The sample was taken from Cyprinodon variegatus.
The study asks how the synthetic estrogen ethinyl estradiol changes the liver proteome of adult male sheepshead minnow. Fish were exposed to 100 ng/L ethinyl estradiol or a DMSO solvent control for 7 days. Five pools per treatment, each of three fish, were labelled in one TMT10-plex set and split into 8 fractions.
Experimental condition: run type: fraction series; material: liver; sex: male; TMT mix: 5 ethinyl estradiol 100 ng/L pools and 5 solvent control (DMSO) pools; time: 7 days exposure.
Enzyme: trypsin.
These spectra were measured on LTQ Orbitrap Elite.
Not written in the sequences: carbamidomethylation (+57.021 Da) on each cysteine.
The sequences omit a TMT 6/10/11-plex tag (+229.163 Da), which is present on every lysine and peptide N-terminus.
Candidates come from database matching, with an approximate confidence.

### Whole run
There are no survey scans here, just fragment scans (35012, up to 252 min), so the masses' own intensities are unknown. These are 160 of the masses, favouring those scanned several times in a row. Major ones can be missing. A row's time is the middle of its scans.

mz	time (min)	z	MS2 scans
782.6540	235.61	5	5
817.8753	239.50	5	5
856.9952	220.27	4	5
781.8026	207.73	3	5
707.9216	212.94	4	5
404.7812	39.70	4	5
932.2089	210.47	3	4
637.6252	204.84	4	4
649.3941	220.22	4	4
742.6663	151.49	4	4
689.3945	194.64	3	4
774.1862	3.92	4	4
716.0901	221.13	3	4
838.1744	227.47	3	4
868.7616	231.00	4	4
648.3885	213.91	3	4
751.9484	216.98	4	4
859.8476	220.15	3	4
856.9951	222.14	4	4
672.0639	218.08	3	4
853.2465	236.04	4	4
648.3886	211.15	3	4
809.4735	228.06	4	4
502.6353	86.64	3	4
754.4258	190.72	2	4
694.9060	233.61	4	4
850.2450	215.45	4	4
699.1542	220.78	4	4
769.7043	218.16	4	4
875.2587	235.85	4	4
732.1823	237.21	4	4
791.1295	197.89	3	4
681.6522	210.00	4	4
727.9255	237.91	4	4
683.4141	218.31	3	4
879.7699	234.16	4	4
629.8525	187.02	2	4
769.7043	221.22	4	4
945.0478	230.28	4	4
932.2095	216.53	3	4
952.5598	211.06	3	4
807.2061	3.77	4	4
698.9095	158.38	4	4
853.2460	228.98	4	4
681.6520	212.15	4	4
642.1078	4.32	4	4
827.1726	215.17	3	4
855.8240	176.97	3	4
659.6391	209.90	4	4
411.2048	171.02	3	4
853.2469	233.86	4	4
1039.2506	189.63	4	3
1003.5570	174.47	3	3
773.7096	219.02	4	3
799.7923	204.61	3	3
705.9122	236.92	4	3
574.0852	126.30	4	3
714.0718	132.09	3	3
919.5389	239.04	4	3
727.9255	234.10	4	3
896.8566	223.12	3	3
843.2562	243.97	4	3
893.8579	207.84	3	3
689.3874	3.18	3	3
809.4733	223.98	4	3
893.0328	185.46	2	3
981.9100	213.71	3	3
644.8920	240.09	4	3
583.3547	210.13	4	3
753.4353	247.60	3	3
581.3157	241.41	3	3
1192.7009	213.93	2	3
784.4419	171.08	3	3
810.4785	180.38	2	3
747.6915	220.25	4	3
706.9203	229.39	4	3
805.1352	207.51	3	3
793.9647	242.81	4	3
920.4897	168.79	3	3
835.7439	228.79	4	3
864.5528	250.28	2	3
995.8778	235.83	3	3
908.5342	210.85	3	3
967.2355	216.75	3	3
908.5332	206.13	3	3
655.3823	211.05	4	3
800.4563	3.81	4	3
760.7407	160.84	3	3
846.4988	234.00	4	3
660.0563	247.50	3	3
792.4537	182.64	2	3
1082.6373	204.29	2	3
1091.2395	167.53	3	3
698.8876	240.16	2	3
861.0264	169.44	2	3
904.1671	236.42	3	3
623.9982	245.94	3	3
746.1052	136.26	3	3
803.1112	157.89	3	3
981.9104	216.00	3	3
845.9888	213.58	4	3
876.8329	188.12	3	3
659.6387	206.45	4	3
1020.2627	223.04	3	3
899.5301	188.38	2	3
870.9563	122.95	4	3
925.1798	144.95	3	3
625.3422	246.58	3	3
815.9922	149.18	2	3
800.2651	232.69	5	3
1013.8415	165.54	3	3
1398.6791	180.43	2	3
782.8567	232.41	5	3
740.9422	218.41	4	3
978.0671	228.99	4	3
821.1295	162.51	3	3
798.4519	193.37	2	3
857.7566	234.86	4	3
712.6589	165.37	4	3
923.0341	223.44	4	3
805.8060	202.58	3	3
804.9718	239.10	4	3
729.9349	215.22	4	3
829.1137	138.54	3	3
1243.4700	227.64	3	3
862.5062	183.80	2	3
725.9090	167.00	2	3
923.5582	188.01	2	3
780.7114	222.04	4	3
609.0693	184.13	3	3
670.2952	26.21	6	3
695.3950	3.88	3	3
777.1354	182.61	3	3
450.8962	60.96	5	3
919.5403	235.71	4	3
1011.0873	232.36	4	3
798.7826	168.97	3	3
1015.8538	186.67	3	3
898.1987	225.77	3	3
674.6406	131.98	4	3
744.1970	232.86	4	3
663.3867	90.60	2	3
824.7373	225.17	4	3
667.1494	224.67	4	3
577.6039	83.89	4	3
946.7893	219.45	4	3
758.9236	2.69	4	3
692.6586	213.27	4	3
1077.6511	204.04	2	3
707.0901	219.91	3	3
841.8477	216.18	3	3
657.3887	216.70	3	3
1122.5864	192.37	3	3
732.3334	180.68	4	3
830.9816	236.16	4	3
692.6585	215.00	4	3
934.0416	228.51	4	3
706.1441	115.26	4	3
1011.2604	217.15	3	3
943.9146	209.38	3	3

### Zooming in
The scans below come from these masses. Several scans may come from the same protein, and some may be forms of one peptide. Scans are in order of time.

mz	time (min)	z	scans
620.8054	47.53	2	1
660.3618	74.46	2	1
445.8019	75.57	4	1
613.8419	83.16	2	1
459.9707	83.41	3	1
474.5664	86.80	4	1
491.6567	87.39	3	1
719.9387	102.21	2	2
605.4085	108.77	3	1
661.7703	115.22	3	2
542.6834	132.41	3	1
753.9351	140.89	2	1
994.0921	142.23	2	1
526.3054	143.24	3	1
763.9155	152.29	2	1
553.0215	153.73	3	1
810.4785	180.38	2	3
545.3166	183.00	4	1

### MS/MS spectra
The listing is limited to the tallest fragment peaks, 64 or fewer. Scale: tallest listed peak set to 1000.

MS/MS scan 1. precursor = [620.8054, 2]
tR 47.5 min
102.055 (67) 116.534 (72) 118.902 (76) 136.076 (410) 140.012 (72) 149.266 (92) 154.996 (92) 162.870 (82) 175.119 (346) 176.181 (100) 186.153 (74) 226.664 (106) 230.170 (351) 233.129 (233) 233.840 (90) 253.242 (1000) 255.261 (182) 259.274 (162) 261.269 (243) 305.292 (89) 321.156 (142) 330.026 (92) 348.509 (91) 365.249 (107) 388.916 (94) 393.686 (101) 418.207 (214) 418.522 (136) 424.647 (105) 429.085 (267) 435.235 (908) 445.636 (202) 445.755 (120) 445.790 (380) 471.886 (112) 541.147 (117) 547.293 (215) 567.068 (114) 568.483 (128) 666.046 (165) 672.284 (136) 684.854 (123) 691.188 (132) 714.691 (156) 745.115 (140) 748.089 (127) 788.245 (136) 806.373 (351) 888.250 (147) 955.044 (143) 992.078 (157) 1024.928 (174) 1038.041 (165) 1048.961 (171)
Assignment: TTDSGDPYR (prob. 0.85)
What each peak is:
y(3)	435.24
Imm-Y	136.08
intact tag	230.17
b(6)	806.37
y(1)	175.12
b(3)	547.29
y(3)-17	418.21
y(2)-17	321.16

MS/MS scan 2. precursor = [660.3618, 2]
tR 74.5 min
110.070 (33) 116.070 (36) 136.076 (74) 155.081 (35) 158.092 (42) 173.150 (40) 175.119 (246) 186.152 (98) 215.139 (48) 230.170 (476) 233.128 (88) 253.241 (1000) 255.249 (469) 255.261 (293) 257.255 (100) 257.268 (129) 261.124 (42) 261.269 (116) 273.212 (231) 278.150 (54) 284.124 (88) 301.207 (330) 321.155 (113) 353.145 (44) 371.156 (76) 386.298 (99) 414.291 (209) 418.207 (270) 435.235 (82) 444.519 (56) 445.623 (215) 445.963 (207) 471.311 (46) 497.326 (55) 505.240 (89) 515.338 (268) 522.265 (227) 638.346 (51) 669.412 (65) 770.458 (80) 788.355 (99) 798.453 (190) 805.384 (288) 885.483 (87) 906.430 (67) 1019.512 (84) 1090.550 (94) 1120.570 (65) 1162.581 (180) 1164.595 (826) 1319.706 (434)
Assignment: AITPGESPYR (prob. 0.99)
What each peak is:
intact tag	230.17
prec	1319.71
b(1)	301.21
y(7)	805.38
y(3)-17	418.21
b(3)	515.34
y(1)	175.12
a(1)	273.21
y(4)	522.27
b(2)	414.29
b(6)	798.45
y(2)-17	321.16
a(2)	386.30
y(7)-17	788.36
y(4)-17	505.24
PGE internal	284.12
b(7)	885.48
y(9)	1019.51
y(3)	435.24
a(6)	770.46
PGES internal	371.16
Imm-Y	136.08
y(8)	906.43
b(5)	669.41
b(3)-18	497.33
y(1)-17	158.09

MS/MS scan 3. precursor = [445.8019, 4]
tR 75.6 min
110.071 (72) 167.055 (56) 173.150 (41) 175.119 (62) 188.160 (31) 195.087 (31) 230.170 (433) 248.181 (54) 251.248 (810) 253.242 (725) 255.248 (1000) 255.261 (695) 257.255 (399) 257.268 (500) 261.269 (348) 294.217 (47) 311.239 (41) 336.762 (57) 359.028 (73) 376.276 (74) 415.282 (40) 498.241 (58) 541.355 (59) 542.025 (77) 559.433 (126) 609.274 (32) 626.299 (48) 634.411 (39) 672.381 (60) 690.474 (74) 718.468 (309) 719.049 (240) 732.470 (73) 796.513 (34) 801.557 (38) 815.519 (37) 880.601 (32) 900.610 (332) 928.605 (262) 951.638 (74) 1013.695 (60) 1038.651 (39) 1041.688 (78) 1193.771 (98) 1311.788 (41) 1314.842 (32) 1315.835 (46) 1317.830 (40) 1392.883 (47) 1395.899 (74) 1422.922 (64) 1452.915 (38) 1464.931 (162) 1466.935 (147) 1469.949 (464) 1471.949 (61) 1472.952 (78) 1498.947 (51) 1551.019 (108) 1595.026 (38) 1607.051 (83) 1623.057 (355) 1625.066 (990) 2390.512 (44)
Assignment: KIEAFKK (prob. 0.90)
What each peak is:
intact tag	230.17
a(1)	559.43
y(6)	1193.77
y(4)	951.64
y(1)	376.28
b(1)^2	294.22
b(3)^2	415.28
a(3)	801.56
y(3)	880.60

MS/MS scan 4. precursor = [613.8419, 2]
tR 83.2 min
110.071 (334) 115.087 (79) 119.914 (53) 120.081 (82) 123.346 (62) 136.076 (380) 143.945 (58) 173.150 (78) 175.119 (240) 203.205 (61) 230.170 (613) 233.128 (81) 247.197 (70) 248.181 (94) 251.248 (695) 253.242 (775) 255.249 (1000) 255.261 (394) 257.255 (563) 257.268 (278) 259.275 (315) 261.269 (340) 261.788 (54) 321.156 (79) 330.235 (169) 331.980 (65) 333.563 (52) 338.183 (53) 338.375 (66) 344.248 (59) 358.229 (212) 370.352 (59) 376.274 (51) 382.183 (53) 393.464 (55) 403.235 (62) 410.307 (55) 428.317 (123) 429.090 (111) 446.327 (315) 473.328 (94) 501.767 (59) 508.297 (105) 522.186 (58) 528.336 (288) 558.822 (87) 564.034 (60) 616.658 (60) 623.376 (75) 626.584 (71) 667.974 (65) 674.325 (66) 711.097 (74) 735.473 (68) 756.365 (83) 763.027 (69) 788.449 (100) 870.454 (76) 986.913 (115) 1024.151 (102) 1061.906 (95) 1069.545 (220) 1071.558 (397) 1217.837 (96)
Assignment: QIGPYTYR (prob. 0.90)
What each peak is:
intact tag	230.17
Imm-Y	136.08
b(3)	528.34
y(1)	175.12
b(1)	358.23
a(1)	330.24
b(5)	788.45
y(6)	756.37
y(2)-17	321.16
y(2)	338.18

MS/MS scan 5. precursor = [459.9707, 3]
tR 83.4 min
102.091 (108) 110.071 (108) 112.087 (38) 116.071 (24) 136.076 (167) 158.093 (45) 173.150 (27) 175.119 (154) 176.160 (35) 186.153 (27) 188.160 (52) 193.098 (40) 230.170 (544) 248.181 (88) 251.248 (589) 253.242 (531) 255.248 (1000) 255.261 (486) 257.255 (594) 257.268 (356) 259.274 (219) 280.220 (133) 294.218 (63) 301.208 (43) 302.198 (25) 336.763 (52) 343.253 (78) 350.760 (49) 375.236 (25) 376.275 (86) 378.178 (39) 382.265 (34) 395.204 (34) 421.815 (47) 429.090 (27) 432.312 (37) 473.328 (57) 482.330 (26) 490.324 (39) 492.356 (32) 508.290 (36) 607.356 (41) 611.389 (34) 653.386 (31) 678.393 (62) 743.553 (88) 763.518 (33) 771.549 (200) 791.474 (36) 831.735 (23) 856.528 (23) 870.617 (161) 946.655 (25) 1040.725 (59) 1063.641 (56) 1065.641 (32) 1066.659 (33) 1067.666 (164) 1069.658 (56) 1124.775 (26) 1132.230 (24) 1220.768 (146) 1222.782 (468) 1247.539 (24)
Assignment: KIAVIGYR (prob. 0.99)
What each peak is:
intact tag	230.17
b(3)	771.55
Imm-Y	136.08
b(4)	870.62
y(1)	175.12
a(3)	743.55
b(1)^2	294.22
y(6)	678.39
b(6)	1040.73
b(2)^2	350.76
y(1)-17	158.09
y(5)	607.36
y(3)-17	378.18
Imm-R-17	112.09
y(7)	791.47
y(4)	508.29
y(3)	395.20
b(5)^2	492.36

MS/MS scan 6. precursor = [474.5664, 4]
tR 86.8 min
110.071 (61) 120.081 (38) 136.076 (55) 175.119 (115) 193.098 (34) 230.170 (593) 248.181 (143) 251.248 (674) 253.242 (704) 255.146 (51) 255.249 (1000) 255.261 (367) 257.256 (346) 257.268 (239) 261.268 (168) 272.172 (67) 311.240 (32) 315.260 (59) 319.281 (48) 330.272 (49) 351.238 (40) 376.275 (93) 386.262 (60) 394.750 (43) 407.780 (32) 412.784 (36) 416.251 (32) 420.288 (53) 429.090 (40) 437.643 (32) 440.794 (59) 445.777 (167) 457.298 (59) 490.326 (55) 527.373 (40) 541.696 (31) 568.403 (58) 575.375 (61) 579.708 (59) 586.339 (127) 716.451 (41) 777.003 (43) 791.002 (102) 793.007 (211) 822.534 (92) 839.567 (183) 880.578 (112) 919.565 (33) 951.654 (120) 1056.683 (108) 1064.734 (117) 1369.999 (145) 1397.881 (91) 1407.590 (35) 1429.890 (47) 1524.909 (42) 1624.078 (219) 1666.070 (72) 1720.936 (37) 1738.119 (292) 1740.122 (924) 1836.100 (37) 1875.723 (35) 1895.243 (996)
Assignment: INELKPLKPR (prob. 0.90)
What each peak is:
prec	1895.24
intact tag	230.17
b(8)	1624.08
y(5)	839.57
b(3)	586.34
y(1)	175.12
b(5)	1056.68
y(5)-17	822.53
y(2)	272.17
b(2)	457.30
a(1)	315.26
y(5)^2	420.29
y(2)-17	255.15
y(9)^2	777.00

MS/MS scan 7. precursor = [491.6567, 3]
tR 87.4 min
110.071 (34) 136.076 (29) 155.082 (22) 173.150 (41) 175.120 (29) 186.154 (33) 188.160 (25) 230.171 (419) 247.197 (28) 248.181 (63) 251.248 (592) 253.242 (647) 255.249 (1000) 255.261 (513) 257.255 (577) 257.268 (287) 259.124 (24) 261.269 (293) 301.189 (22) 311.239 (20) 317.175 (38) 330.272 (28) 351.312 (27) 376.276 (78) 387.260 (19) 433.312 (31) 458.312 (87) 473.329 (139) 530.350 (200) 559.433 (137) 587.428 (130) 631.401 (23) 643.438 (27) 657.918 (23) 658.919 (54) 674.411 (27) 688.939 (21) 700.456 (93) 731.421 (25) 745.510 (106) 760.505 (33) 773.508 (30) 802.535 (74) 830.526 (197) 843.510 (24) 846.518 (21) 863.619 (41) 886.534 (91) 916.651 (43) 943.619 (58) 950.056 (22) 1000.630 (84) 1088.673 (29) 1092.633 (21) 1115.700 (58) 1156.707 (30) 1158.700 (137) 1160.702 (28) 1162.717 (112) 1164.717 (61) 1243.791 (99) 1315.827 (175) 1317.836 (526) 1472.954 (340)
Assignment: KWGLGPK (prob. 0.99)
What each peak is:
intact tag	230.17
prec	1472.95
y(3)	530.35
b(3)	830.53
y(2)	473.33
a(1)	559.43
b(1)	587.43
a(2)	745.51
y(5)	700.46
y(6)	886.53
b(5)	1000.63
y(1)	376.28
a(3)	802.54
b(4)	943.62
b(2)	773.51
y(4)	643.44
b(2)^2	387.26

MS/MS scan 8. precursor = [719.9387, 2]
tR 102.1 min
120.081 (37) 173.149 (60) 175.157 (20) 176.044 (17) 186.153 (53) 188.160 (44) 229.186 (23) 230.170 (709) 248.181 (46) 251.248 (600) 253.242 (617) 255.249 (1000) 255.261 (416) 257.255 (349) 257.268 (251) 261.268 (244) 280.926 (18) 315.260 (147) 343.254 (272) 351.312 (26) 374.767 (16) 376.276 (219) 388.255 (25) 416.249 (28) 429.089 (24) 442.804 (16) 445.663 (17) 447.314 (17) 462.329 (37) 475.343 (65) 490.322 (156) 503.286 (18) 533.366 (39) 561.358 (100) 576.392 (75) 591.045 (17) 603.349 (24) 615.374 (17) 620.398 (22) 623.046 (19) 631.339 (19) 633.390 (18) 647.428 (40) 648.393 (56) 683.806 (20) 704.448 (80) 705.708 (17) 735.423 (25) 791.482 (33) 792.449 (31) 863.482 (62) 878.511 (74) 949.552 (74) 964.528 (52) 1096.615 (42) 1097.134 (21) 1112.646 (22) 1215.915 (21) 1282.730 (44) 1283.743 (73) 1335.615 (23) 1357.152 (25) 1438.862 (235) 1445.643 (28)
Assignment: LFASSGATVK (prob. 0.99)
What each peak is:
intact tag	230.17
b(1)	343.25
prec	1438.86
y(1)	376.28
b(2)	490.32
a(1)	315.26
b(3)	561.36
y(5)	704.45
y(3)	576.39
y(8)	949.55
y(7)	878.51
y(2)	475.34
b(7)	863.48
b(4)	648.39
b(8)	964.53
y(9)	1096.62
y(4)	647.43
a(3)	533.37
a(2)	462.33
Imm-F	120.08
y(6)	791.48
b(6)	792.45
b(5)	735.42
a(4)	620.40

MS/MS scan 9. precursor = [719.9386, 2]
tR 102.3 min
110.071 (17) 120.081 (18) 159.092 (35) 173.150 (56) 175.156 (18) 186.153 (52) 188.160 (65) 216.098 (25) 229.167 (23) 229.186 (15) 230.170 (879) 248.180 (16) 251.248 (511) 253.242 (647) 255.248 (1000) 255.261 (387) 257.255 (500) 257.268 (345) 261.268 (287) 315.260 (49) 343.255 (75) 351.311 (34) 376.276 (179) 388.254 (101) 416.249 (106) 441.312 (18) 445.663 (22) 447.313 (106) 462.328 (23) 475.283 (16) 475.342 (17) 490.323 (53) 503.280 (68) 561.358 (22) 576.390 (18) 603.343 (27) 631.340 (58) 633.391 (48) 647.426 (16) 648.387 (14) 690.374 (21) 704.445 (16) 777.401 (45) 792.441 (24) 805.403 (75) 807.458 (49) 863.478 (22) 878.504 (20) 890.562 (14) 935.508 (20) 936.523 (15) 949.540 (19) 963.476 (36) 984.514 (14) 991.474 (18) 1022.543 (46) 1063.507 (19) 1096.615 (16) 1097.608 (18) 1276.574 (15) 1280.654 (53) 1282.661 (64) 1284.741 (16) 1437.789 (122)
The same precursor as scan 8 and at about the same time. The peaks in common include scan 8's y(1), y(2), y(3), y(4), y(5), y(7), y(8) and y(9).
Assignment: LFASSGATVK (prob. 0.90)
What each peak is:
intact tag	230.17
y(1)	376.28
b(1)	343.26
b(2)	490.32
a(1)	315.26
b(6)	792.44
a(2)	462.33
b(7)	863.48
b(3)	561.36
y(7)	878.50
y(8)	949.54
y(3)	576.39
Imm-F	120.08
y(2)	475.34
y(9)	1096.62
y(8)^2	475.28
y(4)	647.43
y(5)	704.45
b(4)	648.39

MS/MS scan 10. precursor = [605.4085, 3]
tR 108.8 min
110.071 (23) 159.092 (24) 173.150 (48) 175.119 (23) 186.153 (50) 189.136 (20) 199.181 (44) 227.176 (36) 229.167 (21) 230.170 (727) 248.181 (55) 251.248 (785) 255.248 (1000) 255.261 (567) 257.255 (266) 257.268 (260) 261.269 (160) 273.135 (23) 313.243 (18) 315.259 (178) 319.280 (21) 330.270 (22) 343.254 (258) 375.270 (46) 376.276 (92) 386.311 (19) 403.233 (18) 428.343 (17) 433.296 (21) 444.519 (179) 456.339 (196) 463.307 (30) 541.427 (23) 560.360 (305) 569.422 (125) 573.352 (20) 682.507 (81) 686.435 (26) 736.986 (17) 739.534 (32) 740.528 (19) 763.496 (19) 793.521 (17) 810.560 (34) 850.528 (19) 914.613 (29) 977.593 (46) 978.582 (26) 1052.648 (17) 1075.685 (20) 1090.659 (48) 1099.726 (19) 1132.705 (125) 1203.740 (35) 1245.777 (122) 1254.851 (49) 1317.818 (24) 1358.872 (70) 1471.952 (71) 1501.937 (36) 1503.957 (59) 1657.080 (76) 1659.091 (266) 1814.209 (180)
Assignment: IIILGASKPSK (prob. 0.99)
What each peak is:
intact tag	230.17
y(3)	560.36
b(1)	343.25
b(2)	456.34
prec	1814.21
a(1)	315.26
b(3)	569.42
y(7)	1132.71
y(1)	376.28
b(4)	682.51
y(10)	1471.95
y(9)	1358.87
b(8)	1254.85
b(6)	810.56
b(5)	739.53
y(2)	463.31
a(3)	541.43
GASK internal	573.35
y(6)	1075.69
a(2)	428.34

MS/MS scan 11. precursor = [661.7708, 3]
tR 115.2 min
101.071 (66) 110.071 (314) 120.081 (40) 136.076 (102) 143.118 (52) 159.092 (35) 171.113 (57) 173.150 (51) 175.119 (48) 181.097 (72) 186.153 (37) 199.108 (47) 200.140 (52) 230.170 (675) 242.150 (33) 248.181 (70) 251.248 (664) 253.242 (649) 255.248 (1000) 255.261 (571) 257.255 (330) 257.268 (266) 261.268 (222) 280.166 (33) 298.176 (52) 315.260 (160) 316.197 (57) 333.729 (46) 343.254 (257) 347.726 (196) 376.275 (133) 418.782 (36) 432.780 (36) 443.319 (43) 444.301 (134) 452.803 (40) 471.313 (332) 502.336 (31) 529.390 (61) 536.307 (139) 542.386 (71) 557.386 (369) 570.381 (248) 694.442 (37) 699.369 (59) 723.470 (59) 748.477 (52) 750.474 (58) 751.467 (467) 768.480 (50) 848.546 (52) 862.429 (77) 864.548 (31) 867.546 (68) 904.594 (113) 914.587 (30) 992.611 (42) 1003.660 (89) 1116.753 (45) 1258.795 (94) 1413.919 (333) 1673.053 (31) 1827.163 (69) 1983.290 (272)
Assignment: IQVPTVLVGNKK (prob. 0.99)
What each peak is:
intact tag	230.17
y(9)	1413.92
b(2)	471.31
prec	1983.29
b(1)	343.25
b(3)	570.38
a(1)	315.26
y(1)	376.28
y(4)	904.59
y(5)	1003.66
a(3)	542.39
b(6)	867.55
Imm-Q	101.07
b(5)-18	750.47
VPT internal	298.18
y(10)-17^2	748.48
b(5)	768.48
y(6)	1116.75
a(2)	443.32
y(4)^2	452.80
VPT-18 internal	280.17
y(5)^2	502.34

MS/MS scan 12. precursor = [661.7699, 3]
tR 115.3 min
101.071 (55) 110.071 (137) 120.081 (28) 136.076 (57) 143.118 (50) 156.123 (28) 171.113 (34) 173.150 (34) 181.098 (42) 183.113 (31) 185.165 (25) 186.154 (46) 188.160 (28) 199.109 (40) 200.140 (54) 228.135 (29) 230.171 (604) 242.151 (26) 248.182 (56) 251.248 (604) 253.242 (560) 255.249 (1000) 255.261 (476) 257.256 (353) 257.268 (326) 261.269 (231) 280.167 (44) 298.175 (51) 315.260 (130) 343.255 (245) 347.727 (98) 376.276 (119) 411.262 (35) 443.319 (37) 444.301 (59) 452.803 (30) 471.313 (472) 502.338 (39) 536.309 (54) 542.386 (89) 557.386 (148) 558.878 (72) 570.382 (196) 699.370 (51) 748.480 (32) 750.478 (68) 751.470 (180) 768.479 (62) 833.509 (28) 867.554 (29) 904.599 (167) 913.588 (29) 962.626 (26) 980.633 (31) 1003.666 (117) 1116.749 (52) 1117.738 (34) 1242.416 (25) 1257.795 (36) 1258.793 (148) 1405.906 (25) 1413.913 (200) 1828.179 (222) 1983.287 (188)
The same precursor as scan 11 and at about the same time. Recurring here: scan 11's b(6), y(1), y(4), y(4)^2, y(5), y(5)^2, y(6) and y(9).
Assignment: IQVPTVLVGNKK (prob. 0.99)
What each peak is:
intact tag	230.17
b(2)	471.31
b(1)	343.26
y(9)	1413.91
b(3)	570.38
prec	1983.29
y(4)	904.60
a(1)	315.26
y(1)	376.28
y(5)	1003.67
a(3)	542.39
y(6)^2	558.88
b(5)-18	750.48
b(5)	768.48
Imm-Q	101.07
y(6)	1116.75
VPT internal	298.18
VPT-18 internal	280.17
y(5)^2	502.34
a(2)	443.32
PTVL internal	411.26
y(10)-17^2	748.48
b(7)	980.63
y(4)^2	452.80
b(6)	867.55
b(7)-18	962.63

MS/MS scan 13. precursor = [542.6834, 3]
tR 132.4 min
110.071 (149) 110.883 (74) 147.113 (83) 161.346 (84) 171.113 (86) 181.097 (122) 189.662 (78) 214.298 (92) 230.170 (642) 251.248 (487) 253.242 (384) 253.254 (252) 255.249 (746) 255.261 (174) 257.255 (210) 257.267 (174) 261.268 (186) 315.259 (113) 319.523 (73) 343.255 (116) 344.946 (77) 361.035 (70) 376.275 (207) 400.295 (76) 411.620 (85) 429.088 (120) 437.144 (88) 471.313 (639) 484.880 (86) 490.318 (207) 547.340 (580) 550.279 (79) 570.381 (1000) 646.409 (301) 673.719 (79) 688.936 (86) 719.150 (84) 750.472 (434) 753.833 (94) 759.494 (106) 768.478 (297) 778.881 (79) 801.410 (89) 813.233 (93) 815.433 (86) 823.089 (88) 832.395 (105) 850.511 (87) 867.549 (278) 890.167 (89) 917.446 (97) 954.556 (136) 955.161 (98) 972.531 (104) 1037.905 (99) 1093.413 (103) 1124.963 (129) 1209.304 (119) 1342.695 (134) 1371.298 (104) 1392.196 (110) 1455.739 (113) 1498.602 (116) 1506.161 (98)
Relative to scan 12, the neutral mass is about 357.26 Da lighter. Shared peaks include that scan's b(1), b(2), b(3), b(5), b(6) and y(1). Shifted by that mass: that scan's y(4) to 547.34 (y(3) here), y(5) to 646.41 (y(4) here), y(6) to 759.49 (y(5) here).
Assignment: IQVPTVLVGNK (prob. 0.99)
What each peak is:
b(3)	570.38
intact tag	230.17
b(2)	471.31
y(3)	547.34
b(5)-18	750.47
y(4)	646.41
b(5)	768.48
b(6)	867.55
y(1)	376.28
y(2)	490.32
b(1)	343.26
a(1)	315.26
y(5)	759.49

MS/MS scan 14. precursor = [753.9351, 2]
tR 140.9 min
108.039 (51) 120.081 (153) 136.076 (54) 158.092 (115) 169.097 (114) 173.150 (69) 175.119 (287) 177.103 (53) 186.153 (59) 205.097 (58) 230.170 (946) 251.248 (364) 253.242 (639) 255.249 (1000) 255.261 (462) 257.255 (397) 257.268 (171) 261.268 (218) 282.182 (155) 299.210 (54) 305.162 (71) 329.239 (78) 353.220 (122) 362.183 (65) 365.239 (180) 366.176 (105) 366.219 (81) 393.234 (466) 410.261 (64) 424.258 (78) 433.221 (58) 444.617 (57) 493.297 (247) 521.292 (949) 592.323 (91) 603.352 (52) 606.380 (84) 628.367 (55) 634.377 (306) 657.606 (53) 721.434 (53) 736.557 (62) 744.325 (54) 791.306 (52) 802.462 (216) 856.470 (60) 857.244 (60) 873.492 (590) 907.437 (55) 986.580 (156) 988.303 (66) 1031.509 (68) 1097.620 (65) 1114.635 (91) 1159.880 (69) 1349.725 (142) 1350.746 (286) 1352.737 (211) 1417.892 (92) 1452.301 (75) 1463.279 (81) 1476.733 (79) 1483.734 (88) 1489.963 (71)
Assignment: YQIPALAAAGFR (prob. 0.99)
What each peak is:
b(2)	521.29
intact tag	230.17
y(9)	873.49
b(1)	393.23
b(3)	634.38
y(1)	175.12
a(2)	493.30
b(5)	802.46
a(1)	365.24
b(7)	986.58
IPA internal	282.18
Imm-F	120.08
PALA internal	353.22
y(1)-17	158.09
y(11)	1114.64
y(6)	592.32
a(3)	606.38
PALAA internal	424.26
y(2)-17	305.16
y(11)-17	1097.62
y(3)-17	362.18
y(9)-17	856.47
y(4)-17	433.22
Imm-Y	136.08

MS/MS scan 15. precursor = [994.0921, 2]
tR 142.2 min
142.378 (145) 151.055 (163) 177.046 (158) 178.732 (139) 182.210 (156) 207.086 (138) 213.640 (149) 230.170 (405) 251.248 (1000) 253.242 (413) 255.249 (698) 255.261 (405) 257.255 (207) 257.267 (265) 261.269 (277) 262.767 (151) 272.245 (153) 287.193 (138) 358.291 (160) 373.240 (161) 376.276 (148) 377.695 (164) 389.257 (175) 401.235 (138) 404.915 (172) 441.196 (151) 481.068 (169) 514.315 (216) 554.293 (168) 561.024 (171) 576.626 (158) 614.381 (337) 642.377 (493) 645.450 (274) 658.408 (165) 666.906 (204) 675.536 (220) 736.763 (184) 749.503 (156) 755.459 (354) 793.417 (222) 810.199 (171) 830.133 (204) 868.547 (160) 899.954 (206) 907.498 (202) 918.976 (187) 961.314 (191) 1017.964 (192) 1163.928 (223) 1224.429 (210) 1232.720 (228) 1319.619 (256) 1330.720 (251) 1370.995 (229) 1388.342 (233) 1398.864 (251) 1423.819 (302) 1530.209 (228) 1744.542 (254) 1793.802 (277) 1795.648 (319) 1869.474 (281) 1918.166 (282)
Assignment: GNLQLLQSCVGVLK (prob. 0.99)
What each peak is:
b(4)	642.38
intact tag	230.17
b(5)	755.46
a(4)	614.38
y(4)	645.45
y(9)	1232.72
b(3)	514.32
a(2)	373.24
b(6)	868.55
y(1)	376.28
b(1)	287.19
b(2)	401.24

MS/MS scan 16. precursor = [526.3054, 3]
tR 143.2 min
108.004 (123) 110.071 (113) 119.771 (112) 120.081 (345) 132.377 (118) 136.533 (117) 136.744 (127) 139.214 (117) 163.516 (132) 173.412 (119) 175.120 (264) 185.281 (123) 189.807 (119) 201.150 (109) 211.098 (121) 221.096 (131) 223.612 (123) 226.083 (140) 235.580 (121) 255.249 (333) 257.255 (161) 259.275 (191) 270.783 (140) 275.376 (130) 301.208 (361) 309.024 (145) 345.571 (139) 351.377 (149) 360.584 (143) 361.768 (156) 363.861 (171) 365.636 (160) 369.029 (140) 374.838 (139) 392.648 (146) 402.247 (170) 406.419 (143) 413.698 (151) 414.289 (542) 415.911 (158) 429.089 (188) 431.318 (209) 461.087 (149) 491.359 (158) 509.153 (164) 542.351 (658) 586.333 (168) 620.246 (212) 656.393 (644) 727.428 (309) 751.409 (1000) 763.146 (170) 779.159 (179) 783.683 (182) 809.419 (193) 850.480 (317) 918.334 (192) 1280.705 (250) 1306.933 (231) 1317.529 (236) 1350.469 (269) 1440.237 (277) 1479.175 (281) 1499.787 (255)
Assignment: ALQNAVTTFLNR (prob. 0.99)
What each peak is:
y(6)	751.41
b(3)	542.35
b(4)	656.39
b(2)	414.29
b(1)	301.21
Imm-F	120.08
y(7)	850.48
b(5)	727.43
y(1)	175.12
y(3)	402.25

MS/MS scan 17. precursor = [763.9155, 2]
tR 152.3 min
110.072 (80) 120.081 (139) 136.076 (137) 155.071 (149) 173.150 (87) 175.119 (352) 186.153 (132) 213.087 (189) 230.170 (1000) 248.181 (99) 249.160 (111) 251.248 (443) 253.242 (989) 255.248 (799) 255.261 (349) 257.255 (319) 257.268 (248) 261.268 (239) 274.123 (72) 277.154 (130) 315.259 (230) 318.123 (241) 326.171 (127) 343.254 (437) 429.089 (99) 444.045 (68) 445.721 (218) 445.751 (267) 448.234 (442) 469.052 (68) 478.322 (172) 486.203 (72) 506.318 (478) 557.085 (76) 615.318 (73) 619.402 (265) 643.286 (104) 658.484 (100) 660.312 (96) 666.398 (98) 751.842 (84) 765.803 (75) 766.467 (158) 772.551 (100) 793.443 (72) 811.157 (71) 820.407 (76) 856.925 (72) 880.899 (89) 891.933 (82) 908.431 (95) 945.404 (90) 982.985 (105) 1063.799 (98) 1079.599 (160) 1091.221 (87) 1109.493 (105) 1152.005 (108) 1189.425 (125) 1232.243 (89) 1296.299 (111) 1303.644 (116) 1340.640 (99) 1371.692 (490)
Assignment: LYIFTPDLCR (prob. 0.99)
What each peak is:
intact tag	230.17
b(2)	506.32
y(3)	448.23
b(1)	343.25
y(1)	175.12
b(3)	619.40
y(2)-17	318.12
a(1)	315.26
a(2)	478.32
b(7)	1079.60
b(4)	766.47
Imm-F	120.08
Imm-Y	136.08
PDL internal	326.17
y(5)-17	643.29
y(5)	660.31
y(7)	908.43
PDLC internal	486.20

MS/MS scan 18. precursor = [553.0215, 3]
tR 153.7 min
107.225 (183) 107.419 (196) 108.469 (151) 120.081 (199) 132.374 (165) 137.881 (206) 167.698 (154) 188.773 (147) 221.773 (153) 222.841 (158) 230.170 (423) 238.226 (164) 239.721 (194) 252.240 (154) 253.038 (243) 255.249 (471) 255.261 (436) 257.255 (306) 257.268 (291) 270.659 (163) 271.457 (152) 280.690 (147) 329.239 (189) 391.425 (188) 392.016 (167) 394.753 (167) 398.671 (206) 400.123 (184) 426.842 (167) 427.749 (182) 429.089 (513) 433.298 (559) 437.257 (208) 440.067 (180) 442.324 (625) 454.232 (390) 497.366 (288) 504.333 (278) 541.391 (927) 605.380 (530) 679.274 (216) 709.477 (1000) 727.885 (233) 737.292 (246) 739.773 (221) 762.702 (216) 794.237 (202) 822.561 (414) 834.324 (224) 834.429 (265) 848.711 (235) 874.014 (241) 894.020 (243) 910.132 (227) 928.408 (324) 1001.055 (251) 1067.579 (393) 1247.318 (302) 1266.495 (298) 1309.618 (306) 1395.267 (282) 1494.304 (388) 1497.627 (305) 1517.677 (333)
Assignment: VLVPALMVTAGK (prob. 0.99)
What each peak is:
b(5)	709.48
b(3)	541.39
b(2)	442.32
y(2)	433.30
y(4)	605.38
intact tag	230.17
b(6)	822.56
y(3)	504.33
b(1)	329.24

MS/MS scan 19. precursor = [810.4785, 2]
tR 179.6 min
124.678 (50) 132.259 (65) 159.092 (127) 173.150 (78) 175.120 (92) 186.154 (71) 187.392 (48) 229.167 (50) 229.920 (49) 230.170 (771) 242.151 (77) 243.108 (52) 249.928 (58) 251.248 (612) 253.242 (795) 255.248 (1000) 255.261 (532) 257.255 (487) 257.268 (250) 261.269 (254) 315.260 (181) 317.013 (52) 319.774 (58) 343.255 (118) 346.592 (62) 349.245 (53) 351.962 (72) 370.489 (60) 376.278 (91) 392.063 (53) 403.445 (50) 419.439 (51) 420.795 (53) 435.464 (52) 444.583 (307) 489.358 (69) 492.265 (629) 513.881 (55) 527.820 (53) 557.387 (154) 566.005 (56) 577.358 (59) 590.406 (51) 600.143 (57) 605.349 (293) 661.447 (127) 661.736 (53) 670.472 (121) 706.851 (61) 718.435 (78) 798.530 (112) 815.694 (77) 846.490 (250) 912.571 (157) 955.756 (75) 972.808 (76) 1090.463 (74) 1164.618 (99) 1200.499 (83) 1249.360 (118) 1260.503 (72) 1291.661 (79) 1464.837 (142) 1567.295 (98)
Assignment: LLTLQNWFISR (prob. 0.90)
What each peak is:
intact tag	230.17
a(1)	315.26
b(6)	912.57
b(3)	557.39
Imm-W	159.09
b(4)	670.47
b(1)	343.26
b(5)	798.53
y(9)	1164.62
y(1)	175.12

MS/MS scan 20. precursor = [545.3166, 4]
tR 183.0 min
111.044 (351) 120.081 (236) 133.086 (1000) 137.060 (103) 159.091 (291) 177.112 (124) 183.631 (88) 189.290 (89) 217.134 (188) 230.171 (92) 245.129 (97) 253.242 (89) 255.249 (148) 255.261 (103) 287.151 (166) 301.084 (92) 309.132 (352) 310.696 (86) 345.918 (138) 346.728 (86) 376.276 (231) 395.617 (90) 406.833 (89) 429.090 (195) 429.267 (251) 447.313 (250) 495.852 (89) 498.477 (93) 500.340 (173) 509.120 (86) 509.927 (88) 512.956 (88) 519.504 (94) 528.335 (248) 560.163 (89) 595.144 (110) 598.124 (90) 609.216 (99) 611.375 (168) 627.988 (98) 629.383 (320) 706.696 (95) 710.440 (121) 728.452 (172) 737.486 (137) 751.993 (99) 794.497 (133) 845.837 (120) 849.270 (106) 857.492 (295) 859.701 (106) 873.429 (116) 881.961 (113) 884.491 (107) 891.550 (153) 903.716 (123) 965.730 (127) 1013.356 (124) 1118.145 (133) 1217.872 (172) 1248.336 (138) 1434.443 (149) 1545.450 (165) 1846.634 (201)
Assignment: AAGVTVEPFWPSLFAK (prob. 0.99)
What each peak is:
b(5)	629.38
b(7)	857.49
Imm-W	159.09
b(3)	429.27
y(2)	447.31
b(4)	528.34
Imm-F	120.08
y(1)	376.28
a(4)	500.34
b(6)	728.45
b(5)-18	611.38
y(6)	891.55
y(5)	794.50
b(6)-18	710.44
intact tag	230.17

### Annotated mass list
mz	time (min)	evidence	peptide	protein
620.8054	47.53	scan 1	TTDSGDPYR	Neutral alpha-glucosidase AB (A0A3Q2CWG7)
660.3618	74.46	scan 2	AITPGESPYR	Neutral alpha-glucosidase AB (A0A3Q2CWG7)
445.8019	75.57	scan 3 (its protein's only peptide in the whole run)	KIEAFKK	Short transmembrane mitochondrial protein 1 (A0A3Q2E274) (rests on one peptide)
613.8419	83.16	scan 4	QIGPYTYR	Scavenger receptor class B, member 2c (A0A3Q2D3R5)
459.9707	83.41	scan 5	KIAVIGYR	GTP-binding protein Rheb (A0A3Q2DLH3)
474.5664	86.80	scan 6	INELKPLKPR	Neutral alpha-glucosidase AB (A0A3Q2CWG7)
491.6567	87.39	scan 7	KWGLGPK	H/ACA ribonucleoprotein complex subunit DKC1 (A0A3Q2CS30)
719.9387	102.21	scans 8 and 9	LFASSGATVK	Polypyrimidine tract-binding protein 1 (A0A3Q2GK02)
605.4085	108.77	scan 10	IIILGASKPSK	Neutral alpha-glucosidase AB (A0A3Q2CWG7)
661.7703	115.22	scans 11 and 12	IQVPTVLVGNKK	GTP-binding protein Rheb (A0A3Q2DLH3)
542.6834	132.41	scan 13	IQVPTVLVGNK	GTP-binding protein Rheb (A0A3Q2DLH3)
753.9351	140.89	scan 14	YQIPALAAAGFR	Epoxide hydrolase 2 (A0A3Q2CHD4)
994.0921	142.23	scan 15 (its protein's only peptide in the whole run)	GNLQLLQSCVGVLK	Sorting nexin 6 (A0A3Q2FMF5) (rests on one peptide)
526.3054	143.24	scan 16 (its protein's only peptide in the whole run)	ALQNAVTTFLNR	Hepatocyte growth factor-regulated tyrosine kinase substrate (A0A3Q2CNW9) (rests on one peptide)
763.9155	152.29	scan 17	LYIFTPDLCR	Scavenger receptor class B, member 2c (A0A3Q2D3R5)
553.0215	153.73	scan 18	VLVPALMVTAGK	Epoxide hydrolase 2 (A0A3Q2CHD4)
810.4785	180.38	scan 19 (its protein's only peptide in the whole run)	LLTLQNWFISR	ATP6 (rests on one peptide)
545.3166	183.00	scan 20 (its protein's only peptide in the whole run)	AAGVTVEPFWPSLFAK	Large ribosomal subunit protein P1 (A0A3Q2DN09) (rests on one peptide)

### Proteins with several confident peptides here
- Scans 1, 2, 6 and 10: 4 peptides of Neutral alpha-glucosidase AB (A0A3Q2CWG7). These scans cover residues 45-54, 96-105, 279-287 and 899-909 of its 951 residues.
- Scans 4 and 17: 2 peptides of Scavenger receptor class B, member 2c (A0A3Q2D3R5). These scans cover residues 87-94 and 267-276 of its 514 residues.
- Scans 5, 11, 12 and 13: 3 peptides of GTP-binding protein Rheb (A0A3Q2DLH3). These scans cover residues 8-15 and 110-121 of its 184 residues.
- Scans 14 and 18: 2 peptides of Epoxide hydrolase 2 (A0A3Q2CHD4). These scans cover residues 81-92 and 276-287 of its 350 residues.